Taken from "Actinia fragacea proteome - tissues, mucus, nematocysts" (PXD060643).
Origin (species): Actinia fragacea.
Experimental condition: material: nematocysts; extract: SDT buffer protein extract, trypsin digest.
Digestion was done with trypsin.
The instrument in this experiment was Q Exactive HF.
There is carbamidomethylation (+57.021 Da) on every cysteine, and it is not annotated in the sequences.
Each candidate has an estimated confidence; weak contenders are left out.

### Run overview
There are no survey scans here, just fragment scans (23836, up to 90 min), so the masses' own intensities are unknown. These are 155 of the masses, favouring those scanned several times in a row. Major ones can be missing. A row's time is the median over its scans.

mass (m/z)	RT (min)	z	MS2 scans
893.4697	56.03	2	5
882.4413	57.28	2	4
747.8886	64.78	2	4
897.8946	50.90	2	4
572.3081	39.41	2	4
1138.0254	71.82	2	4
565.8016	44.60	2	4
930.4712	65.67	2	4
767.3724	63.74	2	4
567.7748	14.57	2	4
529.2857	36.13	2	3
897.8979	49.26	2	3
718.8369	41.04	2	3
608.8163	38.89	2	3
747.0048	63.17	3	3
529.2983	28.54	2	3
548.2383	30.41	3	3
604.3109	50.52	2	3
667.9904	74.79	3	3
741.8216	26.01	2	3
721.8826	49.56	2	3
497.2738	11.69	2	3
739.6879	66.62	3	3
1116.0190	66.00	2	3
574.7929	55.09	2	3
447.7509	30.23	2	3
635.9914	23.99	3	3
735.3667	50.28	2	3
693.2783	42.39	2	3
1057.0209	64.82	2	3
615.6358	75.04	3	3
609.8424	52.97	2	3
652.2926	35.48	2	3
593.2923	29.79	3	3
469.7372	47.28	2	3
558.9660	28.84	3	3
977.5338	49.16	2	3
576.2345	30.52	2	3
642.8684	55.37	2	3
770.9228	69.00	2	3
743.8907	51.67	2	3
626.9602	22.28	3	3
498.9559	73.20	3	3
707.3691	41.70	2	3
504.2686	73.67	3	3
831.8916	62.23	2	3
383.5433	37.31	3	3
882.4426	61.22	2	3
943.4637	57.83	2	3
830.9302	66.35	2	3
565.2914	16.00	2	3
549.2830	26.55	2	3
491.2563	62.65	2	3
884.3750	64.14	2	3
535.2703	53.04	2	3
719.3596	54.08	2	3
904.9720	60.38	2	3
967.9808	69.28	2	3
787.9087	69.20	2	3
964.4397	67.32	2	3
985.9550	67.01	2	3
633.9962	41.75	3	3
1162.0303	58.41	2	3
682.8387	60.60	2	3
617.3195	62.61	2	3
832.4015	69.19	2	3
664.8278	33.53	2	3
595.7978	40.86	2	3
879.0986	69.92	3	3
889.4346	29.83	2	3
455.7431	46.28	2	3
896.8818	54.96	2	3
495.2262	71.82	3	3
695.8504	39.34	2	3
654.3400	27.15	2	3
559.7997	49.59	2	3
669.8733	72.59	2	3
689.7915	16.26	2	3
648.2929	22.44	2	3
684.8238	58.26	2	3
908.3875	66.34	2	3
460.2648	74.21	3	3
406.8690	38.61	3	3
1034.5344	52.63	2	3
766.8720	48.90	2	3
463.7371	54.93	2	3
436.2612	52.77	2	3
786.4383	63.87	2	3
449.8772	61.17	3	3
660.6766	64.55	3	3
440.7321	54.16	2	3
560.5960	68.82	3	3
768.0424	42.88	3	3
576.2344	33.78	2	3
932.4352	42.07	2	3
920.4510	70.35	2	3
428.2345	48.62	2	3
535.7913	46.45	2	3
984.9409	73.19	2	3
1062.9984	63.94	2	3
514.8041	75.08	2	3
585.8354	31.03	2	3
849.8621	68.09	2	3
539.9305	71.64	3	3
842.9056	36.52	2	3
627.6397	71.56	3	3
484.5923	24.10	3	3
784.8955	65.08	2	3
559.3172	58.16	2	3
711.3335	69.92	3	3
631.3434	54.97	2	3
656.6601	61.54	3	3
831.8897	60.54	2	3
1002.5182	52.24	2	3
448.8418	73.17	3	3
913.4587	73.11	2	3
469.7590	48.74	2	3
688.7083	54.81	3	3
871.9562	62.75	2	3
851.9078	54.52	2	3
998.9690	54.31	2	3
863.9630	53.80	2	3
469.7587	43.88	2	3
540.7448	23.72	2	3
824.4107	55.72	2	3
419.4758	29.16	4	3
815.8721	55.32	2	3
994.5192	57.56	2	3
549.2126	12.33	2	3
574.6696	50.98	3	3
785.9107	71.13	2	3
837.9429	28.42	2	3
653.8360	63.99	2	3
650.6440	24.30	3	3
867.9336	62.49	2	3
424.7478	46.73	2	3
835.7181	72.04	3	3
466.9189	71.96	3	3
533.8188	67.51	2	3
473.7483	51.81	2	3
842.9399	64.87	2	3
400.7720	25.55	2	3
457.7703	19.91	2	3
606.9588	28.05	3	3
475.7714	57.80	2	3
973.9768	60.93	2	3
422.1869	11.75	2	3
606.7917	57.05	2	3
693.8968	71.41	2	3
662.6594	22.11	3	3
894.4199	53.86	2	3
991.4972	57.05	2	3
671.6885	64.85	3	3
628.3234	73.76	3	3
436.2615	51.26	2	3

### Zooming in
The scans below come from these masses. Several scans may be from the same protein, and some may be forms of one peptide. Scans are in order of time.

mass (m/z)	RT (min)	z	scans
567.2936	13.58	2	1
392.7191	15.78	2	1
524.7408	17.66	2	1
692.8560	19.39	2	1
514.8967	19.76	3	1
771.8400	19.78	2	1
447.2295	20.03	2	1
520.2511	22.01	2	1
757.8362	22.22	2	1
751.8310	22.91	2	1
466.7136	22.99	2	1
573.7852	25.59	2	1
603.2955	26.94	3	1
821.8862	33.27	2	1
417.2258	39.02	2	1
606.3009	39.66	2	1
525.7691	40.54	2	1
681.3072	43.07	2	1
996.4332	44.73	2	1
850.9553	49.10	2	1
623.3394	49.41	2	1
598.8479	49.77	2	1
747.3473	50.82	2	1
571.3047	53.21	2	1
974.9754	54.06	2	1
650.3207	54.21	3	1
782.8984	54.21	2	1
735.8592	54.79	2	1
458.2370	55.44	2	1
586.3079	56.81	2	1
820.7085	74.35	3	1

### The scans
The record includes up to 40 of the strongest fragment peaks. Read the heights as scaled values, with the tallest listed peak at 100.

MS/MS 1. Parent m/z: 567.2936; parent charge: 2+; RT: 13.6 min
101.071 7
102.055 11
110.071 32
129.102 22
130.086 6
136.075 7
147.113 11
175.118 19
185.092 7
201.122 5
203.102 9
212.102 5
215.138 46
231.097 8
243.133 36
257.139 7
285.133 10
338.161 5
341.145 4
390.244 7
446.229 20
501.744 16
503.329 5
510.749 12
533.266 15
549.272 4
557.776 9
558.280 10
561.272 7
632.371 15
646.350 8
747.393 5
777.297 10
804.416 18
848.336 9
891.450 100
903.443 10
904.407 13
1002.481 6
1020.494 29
Putative peptide: IESGDELSKR (99%)
Fragment matches: 891.45: y8, 215.14: a2, 243.13: b2, 1020.49: y9, 446.23: y8^2+, 175.12: y1, 804.42: y7, 501.74: y9-18^2+, 632.37: y5, 510.75: y9^2+, 102.06: imm(E), 390.24: y3, 1002.48: y9-18, 747.39: y6, 201.12: internal LS, 503.33: y4

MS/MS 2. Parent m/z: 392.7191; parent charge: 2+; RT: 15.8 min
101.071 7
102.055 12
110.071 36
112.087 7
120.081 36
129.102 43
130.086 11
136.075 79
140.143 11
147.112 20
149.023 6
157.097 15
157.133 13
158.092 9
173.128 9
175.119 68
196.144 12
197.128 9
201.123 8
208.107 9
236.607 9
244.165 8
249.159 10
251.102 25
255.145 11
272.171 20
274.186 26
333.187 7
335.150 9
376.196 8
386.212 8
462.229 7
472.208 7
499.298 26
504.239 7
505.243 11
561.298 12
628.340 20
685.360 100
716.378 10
Putative peptide: VGELNPR (99%)
Fragment matches: 685.36: y6, 175.12: y1, 129.10: a2, 499.30: y4, 272.17: y2, 628.34: y5, 157.10: b2, 102.06: imm(E), 255.15: y2-17, 158.09: y1-17, 386.21: y3, 112.09: imm(R-17)

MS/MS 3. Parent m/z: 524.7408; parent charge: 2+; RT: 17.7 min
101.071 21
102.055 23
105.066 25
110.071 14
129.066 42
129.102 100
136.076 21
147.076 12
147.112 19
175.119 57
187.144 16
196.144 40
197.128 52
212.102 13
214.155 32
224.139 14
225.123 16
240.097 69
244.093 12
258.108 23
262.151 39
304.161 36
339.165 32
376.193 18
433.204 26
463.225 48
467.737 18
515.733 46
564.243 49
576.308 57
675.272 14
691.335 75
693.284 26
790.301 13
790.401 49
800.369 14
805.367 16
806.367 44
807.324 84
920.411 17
Putative peptide: QLNEMEER (99%)
Fragment matches: 807.32: y6, 175.12: y1, 564.24: y4, 515.73: p-18^2+, 304.16: y2, 339.17: b3-17, 214.16: a2, 433.20: y3, 693.28: y5, 102.06: imm(E), 101.07: a1, 920.41: y7, 225.12: b2-17, 224.14: b2-18, 675.27: y5-18, 790.30: y6-17

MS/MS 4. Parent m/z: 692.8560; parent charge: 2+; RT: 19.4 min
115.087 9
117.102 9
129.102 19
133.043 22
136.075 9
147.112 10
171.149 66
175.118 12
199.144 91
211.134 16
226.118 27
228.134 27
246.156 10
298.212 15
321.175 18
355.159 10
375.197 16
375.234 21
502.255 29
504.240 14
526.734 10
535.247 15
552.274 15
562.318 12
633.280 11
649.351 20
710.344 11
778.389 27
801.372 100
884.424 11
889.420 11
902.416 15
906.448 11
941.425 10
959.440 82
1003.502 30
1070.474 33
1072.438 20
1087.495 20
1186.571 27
Putative peptide: VVVQGTPAEEGGGGK (99%)
Fragment matches: 801.37: y9, 199.14: b2, 959.44: y11, 171.15: a2, 1070.47: y12-17, 228.13: internal VQ, 1186.57: y13, 1087.50: y12, 129.10: y1-18, 375.20: y5, 902.42: y10, 535.25: y12-18^2+, 298.21: b3, 504.24: y6, 633.28: y7, 147.11: y1, 941.43: y11-18

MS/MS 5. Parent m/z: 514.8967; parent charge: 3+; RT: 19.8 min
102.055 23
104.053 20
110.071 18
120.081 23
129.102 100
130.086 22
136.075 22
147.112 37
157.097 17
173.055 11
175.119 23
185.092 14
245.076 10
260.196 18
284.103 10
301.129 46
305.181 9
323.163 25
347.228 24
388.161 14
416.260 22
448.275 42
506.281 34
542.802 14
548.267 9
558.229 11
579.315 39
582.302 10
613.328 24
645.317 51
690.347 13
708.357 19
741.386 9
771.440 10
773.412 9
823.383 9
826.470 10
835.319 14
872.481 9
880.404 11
Putative peptide: YHSSTSGDEMTSLK (99%)
Fragment matches: 129.10: y1-18, 301.13: b2, 448.28: y4, 579.32: y5, 147.11: y1, 347.23: y3, 102.06: imm(E), 136.08: imm(Y), 130.09: y1-17, 104.05: imm(M), 708.36: y6, 110.07: imm(H), 260.20: y2, 835.32: b8, 388.16: b3, 690.35: y6-18, 558.23: b5-18, 880.40: y8, 173.06: internal GD, 245.08: internal DE, 823.38: y7
Likely interfering peptide: RVLEDQLR (2+, m/z 514.80): 175.12: y1, 416.26: y3, 613.33: b5, 741.39: b6, 773.41: y6, 872.48: y7

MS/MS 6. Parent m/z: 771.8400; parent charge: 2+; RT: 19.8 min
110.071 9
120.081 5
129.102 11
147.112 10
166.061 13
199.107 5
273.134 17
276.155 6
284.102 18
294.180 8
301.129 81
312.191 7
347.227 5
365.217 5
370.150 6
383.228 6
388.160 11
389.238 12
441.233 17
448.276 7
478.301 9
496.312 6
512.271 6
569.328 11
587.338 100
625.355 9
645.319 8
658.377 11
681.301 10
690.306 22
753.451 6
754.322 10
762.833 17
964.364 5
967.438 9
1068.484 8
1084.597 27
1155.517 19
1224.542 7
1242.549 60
Same neutral mass as scan 5, at another charge and at about the same time. Shared peaks include that scan's b2, b3, y1, y3 and y4.
Putative peptide: YHSSTSGDEMTSLK (99%)
Fragment matches: 301.13: b2, 1242.55: y12, 690.31: y13^2+, 1155.52: y11, 762.83: p-18^2+, 273.13: a2, 388.16: b3, 129.10: y1-18, 147.11: y1, 681.30: y13-18^2+, 110.07: imm(H), 967.44: y9, 1068.48: y10, 1224.54: y12-18, 448.28: y4, 370.15: b3-18, 347.23: y3, 964.36: b9

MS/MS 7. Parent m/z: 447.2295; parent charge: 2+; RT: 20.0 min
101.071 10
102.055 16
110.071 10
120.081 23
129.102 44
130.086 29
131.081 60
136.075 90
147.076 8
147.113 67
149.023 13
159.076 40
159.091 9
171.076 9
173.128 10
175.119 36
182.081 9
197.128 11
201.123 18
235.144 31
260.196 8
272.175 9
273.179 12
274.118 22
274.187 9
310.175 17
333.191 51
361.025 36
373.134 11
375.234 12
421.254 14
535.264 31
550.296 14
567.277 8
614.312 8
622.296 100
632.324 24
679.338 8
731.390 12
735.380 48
Putative peptide: SALSCVTR (99%)
Fragment matches: 622.30: y5, 131.08: a2, 735.38: y6, 159.08: b2, 175.12: y1, 535.26: y4, 375.23: y3

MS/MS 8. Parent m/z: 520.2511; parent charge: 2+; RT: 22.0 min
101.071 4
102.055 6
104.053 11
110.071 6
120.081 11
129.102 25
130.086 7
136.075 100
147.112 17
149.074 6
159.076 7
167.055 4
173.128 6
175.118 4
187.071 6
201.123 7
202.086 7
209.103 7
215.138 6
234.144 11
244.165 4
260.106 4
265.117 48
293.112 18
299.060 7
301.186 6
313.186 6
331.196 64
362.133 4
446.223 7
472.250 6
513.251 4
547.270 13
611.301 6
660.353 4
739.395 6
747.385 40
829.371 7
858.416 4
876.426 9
Putative peptide: YESLTDPSK (99%)
Fragment matches: 136.08: imm(Y), 331.20: y3, 265.12: a2, 747.39: y7, 129.10: y1-18, 293.11: b2, 147.11: y1, 547.27: y5, 234.14: y2, 876.43: y8, 130.09: y1-17, 446.22: y4, 201.12: internal SL, 313.19: y3-18, 215.14: internal LT, 173.13: internal SL-28, 102.06: imm(E), 362.13: b3-18, 660.35: y6, 858.42: y8-18

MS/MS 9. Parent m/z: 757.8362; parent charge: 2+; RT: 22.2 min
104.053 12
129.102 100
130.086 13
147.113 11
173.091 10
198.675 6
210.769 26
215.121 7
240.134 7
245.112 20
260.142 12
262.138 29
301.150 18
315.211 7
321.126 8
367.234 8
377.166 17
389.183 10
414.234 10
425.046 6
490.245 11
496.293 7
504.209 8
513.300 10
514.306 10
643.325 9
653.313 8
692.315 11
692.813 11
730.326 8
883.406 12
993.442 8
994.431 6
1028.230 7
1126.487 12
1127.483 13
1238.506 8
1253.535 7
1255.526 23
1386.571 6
Putative peptide: MKEDQTEYLDDK (99%)
Fragment matches: 129.10: y1-18, 262.14: y2, 1255.53: y10, 245.11: y2-17, 377.17: y3, 1127.48: y9 isotope, 130.09: y1-17, 1126.49: y9, 104.05: imm(M), 883.41: y7, 260.14: b2, 692.81: y11^2+ isotope, 692.32: y11^2+, 490.25: y4, 147.11: y1, 389.18: b3, 1238.51: y10-17, 504.21: b4, 653.31: y5, 993.44: y8-18, 1253.54: b10, 994.43: y8-17

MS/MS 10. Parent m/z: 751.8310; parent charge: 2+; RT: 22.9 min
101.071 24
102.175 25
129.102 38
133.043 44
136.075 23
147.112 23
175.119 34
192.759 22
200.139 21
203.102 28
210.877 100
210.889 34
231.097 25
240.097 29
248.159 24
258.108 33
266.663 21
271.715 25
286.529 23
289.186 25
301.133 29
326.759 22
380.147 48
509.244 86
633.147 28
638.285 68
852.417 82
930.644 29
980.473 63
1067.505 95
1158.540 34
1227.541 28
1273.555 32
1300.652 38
Putative peptide: SSTCSQTLEGYNR (99%)
Fragment matches: 1067.51: y9, 509.24: y4, 852.42: y7, 638.29: y5, 980.47: y8, 133.04: imm(C(cam)), 175.12: y1, 258.11: b3-18, 1227.54: y10, 101.07: imm(Q), 136.08: imm(Y)

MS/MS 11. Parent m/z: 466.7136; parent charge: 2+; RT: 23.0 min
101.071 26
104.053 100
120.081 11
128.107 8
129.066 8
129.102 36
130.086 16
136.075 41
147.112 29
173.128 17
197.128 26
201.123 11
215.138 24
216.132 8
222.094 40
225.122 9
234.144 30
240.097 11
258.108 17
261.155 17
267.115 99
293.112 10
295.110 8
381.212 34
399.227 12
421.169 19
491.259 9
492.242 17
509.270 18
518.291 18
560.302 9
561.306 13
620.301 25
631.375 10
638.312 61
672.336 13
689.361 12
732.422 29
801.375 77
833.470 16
Putative peptide: MYEQFSK (99%)
Fragment matches: 104.05: imm(M), 267.12: a2, 801.38: y6, 638.31: y5, 136.08: imm(Y), 129.10: y1-18, 381.21: y3, 234.14: y2, 147.11: y1, 101.07: imm(Q), 620.30: y5-18, 421.17: internal YEQ, 509.27: y4, 258.11: internal EQ, 492.24: y4-17, 130.09: y1-17, 240.10: internal EQ-18, 120.08: imm(F), 293.11: internal YE, 491.26: y4-18, 295.11: b2, 216.13: y2-18

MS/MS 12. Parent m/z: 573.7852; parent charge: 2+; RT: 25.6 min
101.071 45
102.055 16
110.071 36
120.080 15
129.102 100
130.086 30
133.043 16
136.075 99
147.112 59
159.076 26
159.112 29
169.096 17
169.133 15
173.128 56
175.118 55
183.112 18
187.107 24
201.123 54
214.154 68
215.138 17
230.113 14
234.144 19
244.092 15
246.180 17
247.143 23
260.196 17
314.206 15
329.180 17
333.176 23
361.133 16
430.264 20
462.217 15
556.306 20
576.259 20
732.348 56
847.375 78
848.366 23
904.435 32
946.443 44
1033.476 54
Putative peptide: ISVDGVNEGEK (99%)
Fragment matches: 129.10: y1-18, 847.38: y8, 147.11: y1, 732.35: y7, 173.13: a2, 201.12: b2, 1033.48: y10, 946.44: y9, 130.09: y1-17, 333.18: y3, 576.26: y5, 183.11: b2-18, 102.06: imm(E), 462.22: y4

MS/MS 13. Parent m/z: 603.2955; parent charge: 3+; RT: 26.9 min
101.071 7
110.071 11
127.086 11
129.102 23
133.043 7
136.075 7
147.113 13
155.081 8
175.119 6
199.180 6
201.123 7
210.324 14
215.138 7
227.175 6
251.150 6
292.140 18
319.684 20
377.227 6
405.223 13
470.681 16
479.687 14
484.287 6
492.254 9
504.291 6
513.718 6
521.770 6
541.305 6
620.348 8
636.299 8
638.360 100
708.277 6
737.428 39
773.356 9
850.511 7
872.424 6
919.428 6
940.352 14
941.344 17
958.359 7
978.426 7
Putative peptide: GPNQEGCNTIVPGHLSK (90%)
Fragment matches: 638.36: y6, 737.43: y7, 129.10: y1-18, 319.68: y6^2+, 292.14: internal PGH, 941.34: b9-17, 940.35: b9-18, 147.11: y1, 405.22: internal PGHL, 127.09: a2, 110.07: imm(H), 492.25: internal PGHLS, 155.08: b2, 620.35: y6-18, 215.14: internal TI, 850.51: y8, 201.12: internal LS, 101.07: imm(Q), 133.04: imm(C(cam)), 958.36: b9, 541.31: y5, 484.29: y4, 251.15: internal HL

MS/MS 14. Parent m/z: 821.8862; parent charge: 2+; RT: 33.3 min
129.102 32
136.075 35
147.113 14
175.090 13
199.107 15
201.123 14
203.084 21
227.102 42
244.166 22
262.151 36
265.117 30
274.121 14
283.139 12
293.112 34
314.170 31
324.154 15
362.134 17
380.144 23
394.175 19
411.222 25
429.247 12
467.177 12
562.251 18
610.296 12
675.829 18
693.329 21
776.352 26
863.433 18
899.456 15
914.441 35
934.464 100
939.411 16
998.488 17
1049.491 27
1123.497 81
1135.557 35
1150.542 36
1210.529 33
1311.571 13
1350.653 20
Compared with scan 8, this peptide measures about 603.27 Da heavier. The peaks in common include that scan's b2 and y1. Shifted by that mass: scan 8's y3 to 934.46 (y8 here), y4 to 1049.49 (y9 here), y5 to 1150.54 (y10 here), y7 to 1350.65 (y12 here).
Putative peptide: YESLTDPSKLDSCK (99%)
Fragment matches: 934.46: y8, 1150.54: y10, 136.08: imm(Y), 293.11: b2, 129.10: y1-18, 265.12: a2, 1049.49: y9, 380.14: b3, 1350.65: y12, 394.18: y3, 675.83: y12^2+, 362.13: b3-18, 147.11: y1

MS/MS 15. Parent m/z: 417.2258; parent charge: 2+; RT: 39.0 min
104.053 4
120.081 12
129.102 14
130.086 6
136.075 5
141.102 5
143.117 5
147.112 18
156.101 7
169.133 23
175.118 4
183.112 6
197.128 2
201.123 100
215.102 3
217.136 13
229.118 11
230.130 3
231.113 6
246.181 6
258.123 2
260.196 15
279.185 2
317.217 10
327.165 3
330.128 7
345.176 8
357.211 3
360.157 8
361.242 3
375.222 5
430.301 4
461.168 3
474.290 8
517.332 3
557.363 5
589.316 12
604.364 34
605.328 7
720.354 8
Putative peptide: LMDVDLK (99%)
Fragment matches: 147.11: y1, 260.20: y2, 129.10: y1-18, 217.14: a2, 589.32: y5, 720.35: y6, 474.29: y4, 360.16: b3, 330.13: internal DVD, 130.09: y1-17, 375.22: y3, 104.05: imm(M), 357.21: y3-18, 461.17: internal MDVD

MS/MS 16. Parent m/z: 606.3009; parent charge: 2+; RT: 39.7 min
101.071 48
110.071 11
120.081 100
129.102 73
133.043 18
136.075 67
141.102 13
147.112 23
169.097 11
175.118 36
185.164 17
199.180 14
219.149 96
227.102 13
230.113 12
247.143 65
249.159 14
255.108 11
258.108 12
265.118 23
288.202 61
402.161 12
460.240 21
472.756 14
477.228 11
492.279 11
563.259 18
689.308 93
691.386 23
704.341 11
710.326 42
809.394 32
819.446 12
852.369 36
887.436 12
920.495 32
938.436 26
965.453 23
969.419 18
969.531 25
Putative peptide: FVIYPDNSEK (99%)
Fragment matches: 120.08: imm(F), 219.15: a2, 689.31: y6, 129.10: y1-18, 136.08: imm(Y), 247.14: b2, 852.37: y7, 147.11: y1, 965.45: y8, 477.23: y4

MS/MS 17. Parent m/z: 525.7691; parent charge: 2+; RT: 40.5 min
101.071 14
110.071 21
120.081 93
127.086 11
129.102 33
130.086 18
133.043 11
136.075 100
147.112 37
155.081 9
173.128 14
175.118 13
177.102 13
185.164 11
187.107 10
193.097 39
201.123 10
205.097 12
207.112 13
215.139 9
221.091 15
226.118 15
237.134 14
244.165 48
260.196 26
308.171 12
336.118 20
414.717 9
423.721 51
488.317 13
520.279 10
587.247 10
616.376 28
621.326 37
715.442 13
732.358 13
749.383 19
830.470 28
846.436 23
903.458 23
Putative peptide: FGPQTMELK (99%)
Fragment matches: 120.08: imm(F), 423.72: y7^2+, 621.33: y5, 147.11: y1, 129.10: y1-18, 260.20: y2, 903.46: y8, 846.44: y7, 749.38: y6, 130.09: y1-17, 226.12: internal PQ, 101.07: imm(Q), 177.10: a2, 732.36: y6-17, 205.10: b2, 127.09: internal GP-28, 520.28: y4, 587.25: internal PQTME, 414.72: y7-18^2+, 155.08: internal GP

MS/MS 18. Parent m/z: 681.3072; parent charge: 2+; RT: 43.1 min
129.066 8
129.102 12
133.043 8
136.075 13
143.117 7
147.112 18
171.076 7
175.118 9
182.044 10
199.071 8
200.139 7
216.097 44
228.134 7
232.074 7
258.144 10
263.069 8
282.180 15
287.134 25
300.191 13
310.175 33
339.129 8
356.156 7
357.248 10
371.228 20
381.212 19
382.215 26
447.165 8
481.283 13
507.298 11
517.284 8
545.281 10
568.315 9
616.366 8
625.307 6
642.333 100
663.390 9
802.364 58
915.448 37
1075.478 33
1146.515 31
Putative peptide: TNACLCPPSWR (99%)
Fragment matches: 642.33: y5, 802.36: y6, 216.10: b2, 915.45: y7, 1075.48: y8, 1146.52: y9, 287.13: b3, 545.28: y4, 175.12: y1, 447.17: b4, 199.07: b2-17, 133.04: imm(C(cam)), 232.07: internal AC, 625.31: y5-17

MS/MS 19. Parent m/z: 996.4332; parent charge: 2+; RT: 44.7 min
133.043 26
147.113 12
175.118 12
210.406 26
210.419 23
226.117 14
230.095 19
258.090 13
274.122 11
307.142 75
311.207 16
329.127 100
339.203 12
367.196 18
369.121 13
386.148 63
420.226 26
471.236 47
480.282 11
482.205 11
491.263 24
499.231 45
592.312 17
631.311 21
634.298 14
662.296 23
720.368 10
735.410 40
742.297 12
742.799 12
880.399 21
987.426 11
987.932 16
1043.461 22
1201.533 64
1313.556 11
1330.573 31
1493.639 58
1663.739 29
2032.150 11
Putative peptide: CPAGLYEGTYCQTAICK (99%)
Fragment matches: 329.13: b3, 307.14: y2, 1201.53: y10, 386.15: b4, 1493.64: y12, 471.24: a5, 499.23: b5, 1330.57: y11, 1663.74: y14, 420.23: y3, 133.04: a1, 491.26: y4, 662.30: b6, 1043.46: y8, 880.40: y7, 631.31: internal PAGLYE, 230.10: a2, 592.31: y5, 987.93: p-18^2+ isotope, 226.12: internal PAG, 634.30: a6, 258.09: b2, 339.20: internal PAGL, 147.11: y1, 1313.56: y11-17, 274.12: internal IC, 987.43: p-18^2+, 720.37: y6

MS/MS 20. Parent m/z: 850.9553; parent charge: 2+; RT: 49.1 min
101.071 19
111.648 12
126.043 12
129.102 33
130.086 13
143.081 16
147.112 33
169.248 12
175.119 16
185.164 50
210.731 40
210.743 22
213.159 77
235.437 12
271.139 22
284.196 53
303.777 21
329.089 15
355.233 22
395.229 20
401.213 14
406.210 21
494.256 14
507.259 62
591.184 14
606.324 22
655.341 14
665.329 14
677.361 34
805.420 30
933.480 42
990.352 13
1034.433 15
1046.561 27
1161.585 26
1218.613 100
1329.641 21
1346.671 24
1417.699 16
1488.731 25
Putative peptide: VLAAQGDLQQAVTCVK (99%)
Fragment matches: 1218.61: y11, 213.16: b2, 507.26: y4, 284.20: b3, 185.16: a2, 933.48: y8, 677.36: y6, 129.10: y1-18, 147.11: y1, 805.42: y7, 1046.56: y9, 1161.59: y10, 1488.73: y14, 1346.67: y12, 606.32: y5, 271.14: internal AAQ, 355.23: b4, 1329.64: y12-17, 406.21: y3, 101.07: imm(Q), 143.08: internal AA, 1417.70: y13, 655.34: b7, 665.33: y12-17^2+, 130.09: y1-17

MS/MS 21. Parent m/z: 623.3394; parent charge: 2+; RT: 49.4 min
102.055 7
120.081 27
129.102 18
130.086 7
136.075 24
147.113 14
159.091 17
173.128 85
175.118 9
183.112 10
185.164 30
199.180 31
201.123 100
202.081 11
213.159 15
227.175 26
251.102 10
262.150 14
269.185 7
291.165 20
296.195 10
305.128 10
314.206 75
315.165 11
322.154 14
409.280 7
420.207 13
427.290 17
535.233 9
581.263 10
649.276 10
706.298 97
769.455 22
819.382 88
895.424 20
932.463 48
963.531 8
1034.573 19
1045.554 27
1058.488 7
Putative peptide: SILLLGNDESGK (99%)
Fragment matches: 201.12: b2, 706.30: y7, 819.38: y8, 173.13: a2, 314.21: b3, 932.46: y9, 199.18: internal IL-28, 1045.55: y10, 227.18: internal IL, 291.17: y3, 129.10: y1-18, 427.29: b4, 147.11: y1, 420.21: y4, 296.20: b3-18, 183.11: b2-18, 649.28: y6, 535.23: y5, 130.09: y1-17, 102.06: imm(E), 409.28: b4-18

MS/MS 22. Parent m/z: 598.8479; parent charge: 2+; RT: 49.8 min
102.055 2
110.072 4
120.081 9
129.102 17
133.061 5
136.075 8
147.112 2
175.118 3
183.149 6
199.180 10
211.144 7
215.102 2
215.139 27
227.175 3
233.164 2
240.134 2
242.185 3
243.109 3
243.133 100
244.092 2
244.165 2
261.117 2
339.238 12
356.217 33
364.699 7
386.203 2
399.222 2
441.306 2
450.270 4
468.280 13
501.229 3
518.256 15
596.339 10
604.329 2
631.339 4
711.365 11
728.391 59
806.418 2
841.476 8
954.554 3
Putative peptide: IEIIPLKEQN (99%)
Fragment matches: 243.13: b2, 728.39: y6, 356.22: b3, 215.14: a2, 518.26: y4, 468.28: internal PLKE, 339.24: internal PLK, 711.37: y6-17, 199.18: internal II-28, 596.34: internal PLKEQ, 841.48: y7, 364.70: y6^2+, 211.14: internal IP, 183.15: internal IP-28, 133.06: y1, 631.34: y5, 501.23: y4-17, 227.18: internal II, 954.55: y8, 243.11: y2-18, 242.19: internal LK, 102.06: imm(E), 261.12: y2, 244.09: y2-17, 386.20: internal KEQ

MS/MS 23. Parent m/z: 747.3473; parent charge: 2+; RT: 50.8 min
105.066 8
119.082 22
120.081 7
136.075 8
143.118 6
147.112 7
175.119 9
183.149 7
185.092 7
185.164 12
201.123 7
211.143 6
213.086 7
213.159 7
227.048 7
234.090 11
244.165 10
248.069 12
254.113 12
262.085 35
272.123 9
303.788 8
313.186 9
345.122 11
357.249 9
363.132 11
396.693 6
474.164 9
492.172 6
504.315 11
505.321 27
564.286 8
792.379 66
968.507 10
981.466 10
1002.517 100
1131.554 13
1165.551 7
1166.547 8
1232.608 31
Putative peptide: TCTEPIPMFGGQR (99%)
Fragment matches: 1002.52: y9, 792.38: y7, 262.09: b2, 1232.61: y11, 1131.55: y10, 363.13: b3, 345.12: b3-18, 234.09: a2, 474.16: b4-18, 175.12: y1, 564.29: y5, 120.08: imm(F), 183.15: internal PI-28, 396.69: y7^2+, 492.17: b4, 211.14: internal PI

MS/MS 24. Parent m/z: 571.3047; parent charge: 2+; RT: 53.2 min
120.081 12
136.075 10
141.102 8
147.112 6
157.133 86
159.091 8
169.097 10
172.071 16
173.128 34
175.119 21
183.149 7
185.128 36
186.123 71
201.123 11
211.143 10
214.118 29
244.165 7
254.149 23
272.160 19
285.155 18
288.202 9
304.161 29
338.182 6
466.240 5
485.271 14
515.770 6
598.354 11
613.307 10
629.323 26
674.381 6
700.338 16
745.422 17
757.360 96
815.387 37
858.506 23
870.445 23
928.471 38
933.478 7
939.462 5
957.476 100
Putative peptide: AISLGSFQYR (99%)
Fragment matches: 957.48: y8, 757.36: y6, 157.13: a2, 185.13: b2, 173.13: internal IS-28, 870.45: y7, 254.15: b3-18, 175.12: y1, 272.16: b3, 700.34: y5, 120.08: imm(F), 201.12: internal IS, 613.31: y4, 136.08: imm(Y), 244.17: a3, 338.18: y2, 466.24: y3, 939.46: y8-18
Likely interfering peptide: NGIIFIGPSPK (2+, m/z 571.83): 147.11: y1, 172.07: b2, 285.16: b3, 485.27: y5, 598.35: y6, 745.42: y7, 858.51: y8

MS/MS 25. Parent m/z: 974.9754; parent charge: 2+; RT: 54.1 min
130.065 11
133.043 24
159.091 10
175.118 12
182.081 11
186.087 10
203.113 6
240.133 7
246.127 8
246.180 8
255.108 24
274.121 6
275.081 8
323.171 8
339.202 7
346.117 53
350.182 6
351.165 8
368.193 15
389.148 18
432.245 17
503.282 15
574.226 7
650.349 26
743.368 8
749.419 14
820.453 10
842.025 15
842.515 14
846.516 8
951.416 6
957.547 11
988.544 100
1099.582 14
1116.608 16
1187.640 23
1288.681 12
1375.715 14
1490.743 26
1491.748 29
Putative peptide: ANCIDSTAQPAAVFAGEVK (99%)
Fragment matches: 988.54: y10, 346.12: b3, 1491.75: y15 isotope, 650.35: y6, 1490.74: y15, 133.04: imm(C(cam)), 1187.64: y12, 389.15: internal CID, 432.25: y4, 1116.61: y11, 368.19: internal AQPA, 503.28: y5, 1099.58: y11-17, 1375.72: y14, 749.42: y7, 1288.68: y13, 820.45: y8, 186.09: b2, 246.13: internal CI-28, 275.08: internal NC, 246.18: y2, 240.13: internal PAA, 339.20: internal PAAV, 574.23: b5, 274.12: internal CI

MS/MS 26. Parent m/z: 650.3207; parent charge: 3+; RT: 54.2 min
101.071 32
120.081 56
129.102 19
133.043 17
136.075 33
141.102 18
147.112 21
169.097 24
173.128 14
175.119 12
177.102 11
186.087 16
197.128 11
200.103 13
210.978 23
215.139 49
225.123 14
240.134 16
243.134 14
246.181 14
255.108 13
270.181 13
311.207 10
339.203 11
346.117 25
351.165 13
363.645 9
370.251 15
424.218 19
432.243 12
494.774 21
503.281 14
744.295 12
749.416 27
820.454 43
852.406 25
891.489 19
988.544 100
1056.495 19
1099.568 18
The same neutral mass as scan 25, in a different charge state and at about the same time. Shared peaks include scan 25's b2, b3, y2, y4, y5, y7, y8 and y10.
Putative peptide: ANCIDSTAQPAAVFAGEVK (99%)
Fragment matches: 988.54: y10, 120.08: imm(F), 820.45: y8, 101.07: imm(Q), 749.42: y7, 346.12: b3, 169.10: internal PA, 147.11: y1, 494.77: y10^2+, 129.10: y1-18, 891.49: y9, 1099.57: y11-17, 141.10: internal PA-28, 133.04: imm(C(cam)), 186.09: b2, 240.13: internal PAA, 246.18: y2, 503.28: y5, 200.10: internal AQ, 744.30: b7-18, 432.24: y4, 339.20: internal PAAV

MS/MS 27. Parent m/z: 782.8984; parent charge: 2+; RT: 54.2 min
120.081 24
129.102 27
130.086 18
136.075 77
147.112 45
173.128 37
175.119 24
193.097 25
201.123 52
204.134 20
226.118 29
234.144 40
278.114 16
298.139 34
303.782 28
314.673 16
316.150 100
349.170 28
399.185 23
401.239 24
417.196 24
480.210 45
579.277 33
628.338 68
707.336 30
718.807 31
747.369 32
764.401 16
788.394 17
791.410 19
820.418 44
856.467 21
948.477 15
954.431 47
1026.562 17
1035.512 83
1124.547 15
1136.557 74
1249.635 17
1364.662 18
Putative peptide: ISDLTSQLQVMDSK (99%)
Fragment matches: 316.15: b3, 1035.51: y9, 1136.56: y10, 201.12: b2, 480.21: y4, 147.11: y1, 820.42: y7, 234.14: y2, 173.13: a2, 298.14: b3-18, 579.28: y5, 707.34: y6, 349.17: y3, 129.10: y1-18, 417.20: internal SDLT, 130.09: y1-17, 1364.66: y12, 1249.64: y11, 948.48: y8

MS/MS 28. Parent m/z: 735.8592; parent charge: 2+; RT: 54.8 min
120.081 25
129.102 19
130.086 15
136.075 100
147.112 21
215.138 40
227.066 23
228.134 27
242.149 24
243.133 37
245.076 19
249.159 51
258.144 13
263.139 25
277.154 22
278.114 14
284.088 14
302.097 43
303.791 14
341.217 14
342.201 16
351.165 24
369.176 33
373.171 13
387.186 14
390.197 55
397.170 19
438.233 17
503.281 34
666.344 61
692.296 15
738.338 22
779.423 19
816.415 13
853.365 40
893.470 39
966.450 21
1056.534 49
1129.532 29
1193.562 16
Putative peptide: EDGLYNIYINEK (99%)
Fragment matches: 136.08: imm(Y), 666.34: y5, 390.20: y3, 249.16: internal LY-28, 1056.53: y8, 302.10: b3, 893.47: y7, 503.28: y4, 228.13: internal NI, 227.07: b2-18, 277.15: internal LY, 147.11: y1, 129.10: y1-18, 397.17: b4-18, 245.08: b2, 779.42: y6, 438.23: y7-18^2+, 130.09: y1-17, 278.11: internal YN, 284.09: b3-18, 258.14: y2-18, 373.17: y3-17

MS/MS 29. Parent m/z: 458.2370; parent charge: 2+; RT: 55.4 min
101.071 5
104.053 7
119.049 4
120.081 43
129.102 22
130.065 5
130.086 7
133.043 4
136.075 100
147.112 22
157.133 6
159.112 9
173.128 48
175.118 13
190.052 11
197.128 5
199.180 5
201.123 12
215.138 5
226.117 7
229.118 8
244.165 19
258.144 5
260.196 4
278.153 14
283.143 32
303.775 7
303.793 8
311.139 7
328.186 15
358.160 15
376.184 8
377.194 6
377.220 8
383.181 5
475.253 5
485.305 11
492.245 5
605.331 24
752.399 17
Putative peptide: YFLDVMK (99%)
Fragment matches: 136.08: imm(Y), 120.08: imm(F), 283.14: a2, 605.33: y5, 129.10: y1-18, 147.11: y1, 752.40: y6, 328.19: internal LDV, 278.15: y2, 201.12: internal LD-28, 376.18: internal FLD, 377.22: y3, 229.12: internal LD, 130.09: y1-17, 104.05: imm(M), 311.14: b2, 475.25: internal FLDV, 492.25: y4

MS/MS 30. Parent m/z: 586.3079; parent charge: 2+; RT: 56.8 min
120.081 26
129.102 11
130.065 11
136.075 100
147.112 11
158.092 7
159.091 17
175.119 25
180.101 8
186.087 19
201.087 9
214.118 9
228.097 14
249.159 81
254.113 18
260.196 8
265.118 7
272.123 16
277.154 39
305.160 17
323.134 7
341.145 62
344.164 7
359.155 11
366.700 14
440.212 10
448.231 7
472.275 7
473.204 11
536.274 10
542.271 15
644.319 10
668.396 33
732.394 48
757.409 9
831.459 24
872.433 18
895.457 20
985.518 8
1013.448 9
Putative peptide: no peptide assigned

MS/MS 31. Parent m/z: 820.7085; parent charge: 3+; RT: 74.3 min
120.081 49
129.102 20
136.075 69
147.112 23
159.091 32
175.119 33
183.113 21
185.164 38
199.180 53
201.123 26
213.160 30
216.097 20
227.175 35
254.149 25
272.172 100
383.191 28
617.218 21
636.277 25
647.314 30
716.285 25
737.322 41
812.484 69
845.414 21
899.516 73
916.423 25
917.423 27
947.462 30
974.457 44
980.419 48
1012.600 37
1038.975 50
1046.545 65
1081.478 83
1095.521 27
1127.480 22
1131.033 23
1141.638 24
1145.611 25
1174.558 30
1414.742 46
Putative peptide: LVSSPCCIVTSQFGWTANM(+15.99)ER isolated at M+1 (85%)
Fragment matches: 120.08: imm(F), 980.42: y8, 737.32: y6, 185.16: a2, 175.12: y1, 159.09: imm(W), 213.16: b2, 917.42: b8, 916.42: y8-64, 636.28: y5, 1127.48: y9

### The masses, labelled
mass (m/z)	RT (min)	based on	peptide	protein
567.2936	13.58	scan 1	IESGDELSKR	Coactosin-like protein (A0A6P8HC14)
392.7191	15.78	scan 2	VGELNPR	UPF0160 protein MYG1, mitochondrial-like (A0A6P8J2W5)
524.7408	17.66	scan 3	QLNEMEER	Dynein light intermediate chain (A0A6P8I6Q0)
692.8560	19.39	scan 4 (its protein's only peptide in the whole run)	VVVQGTPAEEGGGGK	Peptidase M20 domain-containing protein 2 (A0A6P8IJB9) (rests on one peptide)
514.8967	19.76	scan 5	YHSSTSGDEMTSLK	Heat shock protein HSP 90-alpha-like (A0A6P8IJR4)
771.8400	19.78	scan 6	YHSSTSGDEMTSLK	Heat shock protein HSP 90-alpha-like (A0A6P8IJR4)
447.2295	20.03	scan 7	SALSCVTR	Uncharacterized protein LOC116288521 (A0A6P8HF40)
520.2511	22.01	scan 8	YESLTDPSK	Heat shock protein HSP 90-alpha-like (A0A6P8IJR4)
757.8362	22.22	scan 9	MKEDQTEYLDDK	Heat shock protein HSP 90-alpha-like (A0A6P8IJR4)
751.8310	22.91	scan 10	SSTCSQTLEGYNR	Protein phosphatase 1 regulatory subunit 21 (A0A6P8I3P5)
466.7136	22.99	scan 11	MYEQFSK	Heat shock protein HSP 90-alpha-like (A0A6P8IJR4)
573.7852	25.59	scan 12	ISVDGVNEGEK	rRNA 2'-O-methyltransferase fibrillarin (A0A6P8I952)
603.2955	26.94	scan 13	GPNQEGCNTIVPGHLSK	Uncharacterized protein LOC116292757 (A0A6P8HHW8)
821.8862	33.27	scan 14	YESLTDPSKLDSCK	Heat shock protein HSP 90-alpha-like (A0A6P8IJR4)
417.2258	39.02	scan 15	LMDVDLK	Uncharacterized protein LOC116288521 (A0A6P8HF40)
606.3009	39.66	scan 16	FVIYPDNSEK	UPF0160 protein MYG1, mitochondrial-like (A0A6P8J2W5)
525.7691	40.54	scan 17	FGPQTMELK	Death-associated protein kinase 3-like (A0A6P8H5A6)
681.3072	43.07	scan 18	TNACLCPPSWR	Uncharacterized protein LOC116292757 (A0A6P8HHW8)
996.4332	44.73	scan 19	CPAGLYEGTYCQTAICK	Uncharacterized protein LOC116292757 (A0A6P8HHW8)
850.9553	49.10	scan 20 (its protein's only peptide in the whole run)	VLAAQGDLQQAVTCVK	peptidylprolyl isomerase (A0A6P8HVF2) (rests on one peptide)
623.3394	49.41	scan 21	SILLLGNDESGK	Dynein light intermediate chain (A0A6P8I6Q0)
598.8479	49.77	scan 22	IEIIPLKEQN	Heat shock protein HSP 90-alpha-like (A0A6P8IJR4)
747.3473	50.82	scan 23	TCTEPIPMFGGQR	Uncharacterized protein LOC116292757 (A0A6P8HHW8)
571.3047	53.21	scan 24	AISLGSFQYR	Uncharacterized protein LOC116292757 (A0A6P8HHW8)
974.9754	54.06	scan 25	ANCIDSTAQPAAVFAGEVK	rRNA 2'-O-methyltransferase fibrillarin (A0A6P8I952)
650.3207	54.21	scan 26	ANCIDSTAQPAAVFAGEVK	rRNA 2'-O-methyltransferase fibrillarin (A0A6P8I952)
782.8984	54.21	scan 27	ISDLTSQLQVMDSK	Protein phosphatase 1 regulatory subunit 21 (A0A6P8I3P5)
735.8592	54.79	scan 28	EDGLYNIYINEK	Uncharacterized protein LOC116292757 (A0A6P8HHW8)
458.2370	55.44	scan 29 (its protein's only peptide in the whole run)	YFLDVMK	Disks large-associated protein 1-like (A0A6P8HV22) (rests on one peptide)
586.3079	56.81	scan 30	unknown	-
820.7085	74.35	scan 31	LVSSPCCIVTSQFGWTANM(+15.99)ER isolated at M+1	Heat shock protein HSP 90-alpha-like (A0A6P8IJR4)

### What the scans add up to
- Scans 2 and 16: 2 peptides of UPF0160 protein MYG1, mitochondrial-like (LOC116308081, A0A6P8J2W5, Actinia tenebrosa). These scans cover residues 189-195 and 281-290 of its 360 residues.
- Scans 3 and 21: 2 peptides of Dynein light intermediate chain (LOC116299666, A0A6P8I6Q0, Actinia tenebrosa). These scans cover residues 36-47 and 150-157 of its 474 residues.
- Scans 5, 6, 8, 9, 11, 14, 22 and 31: 7 peptides of Heat shock protein HSP 90-alpha-like (LOC116301725, A0A6P8IJR4, Actinia tenebrosa). These scans cover residues 60-73, 77-86, 189-200, 431-437, 459-472 and 586-606 of its 728 residues.
- Scans 7 and 15: 2 peptides of Uncharacterized protein LOC116288521 (LOC116288521, A0A6P8HF40, Actinia tenebrosa). These scans cover residues 178-192 of its 256 residues.
- Scans 10 and 27: 2 peptides of Protein phosphatase 1 regulatory subunit 21 (LOC116297932, A0A6P8I3P5, Actinia tenebrosa). These scans cover residues 370-382 and 502-515 of its 604 residues.
- Scans 12, 25 and 26: 2 peptides of rRNA 2'-O-methyltransferase fibrillarin (LOC116297154, A0A6P8I952, Actinia tenebrosa). These scans cover residues 98-108 and 243-261 of its 297 residues.
- Scans 13, 18, 19, 23, 24 and 28: 6 peptides of Uncharacterized protein LOC116292757 (LOC116292757, A0A6P8HHW8, Actinia tenebrosa). These scans cover residues 823-839, 2041-2053, 2116-2127, 2188-2197, 2467-2483 and 2497-2507 of its 2524 residues.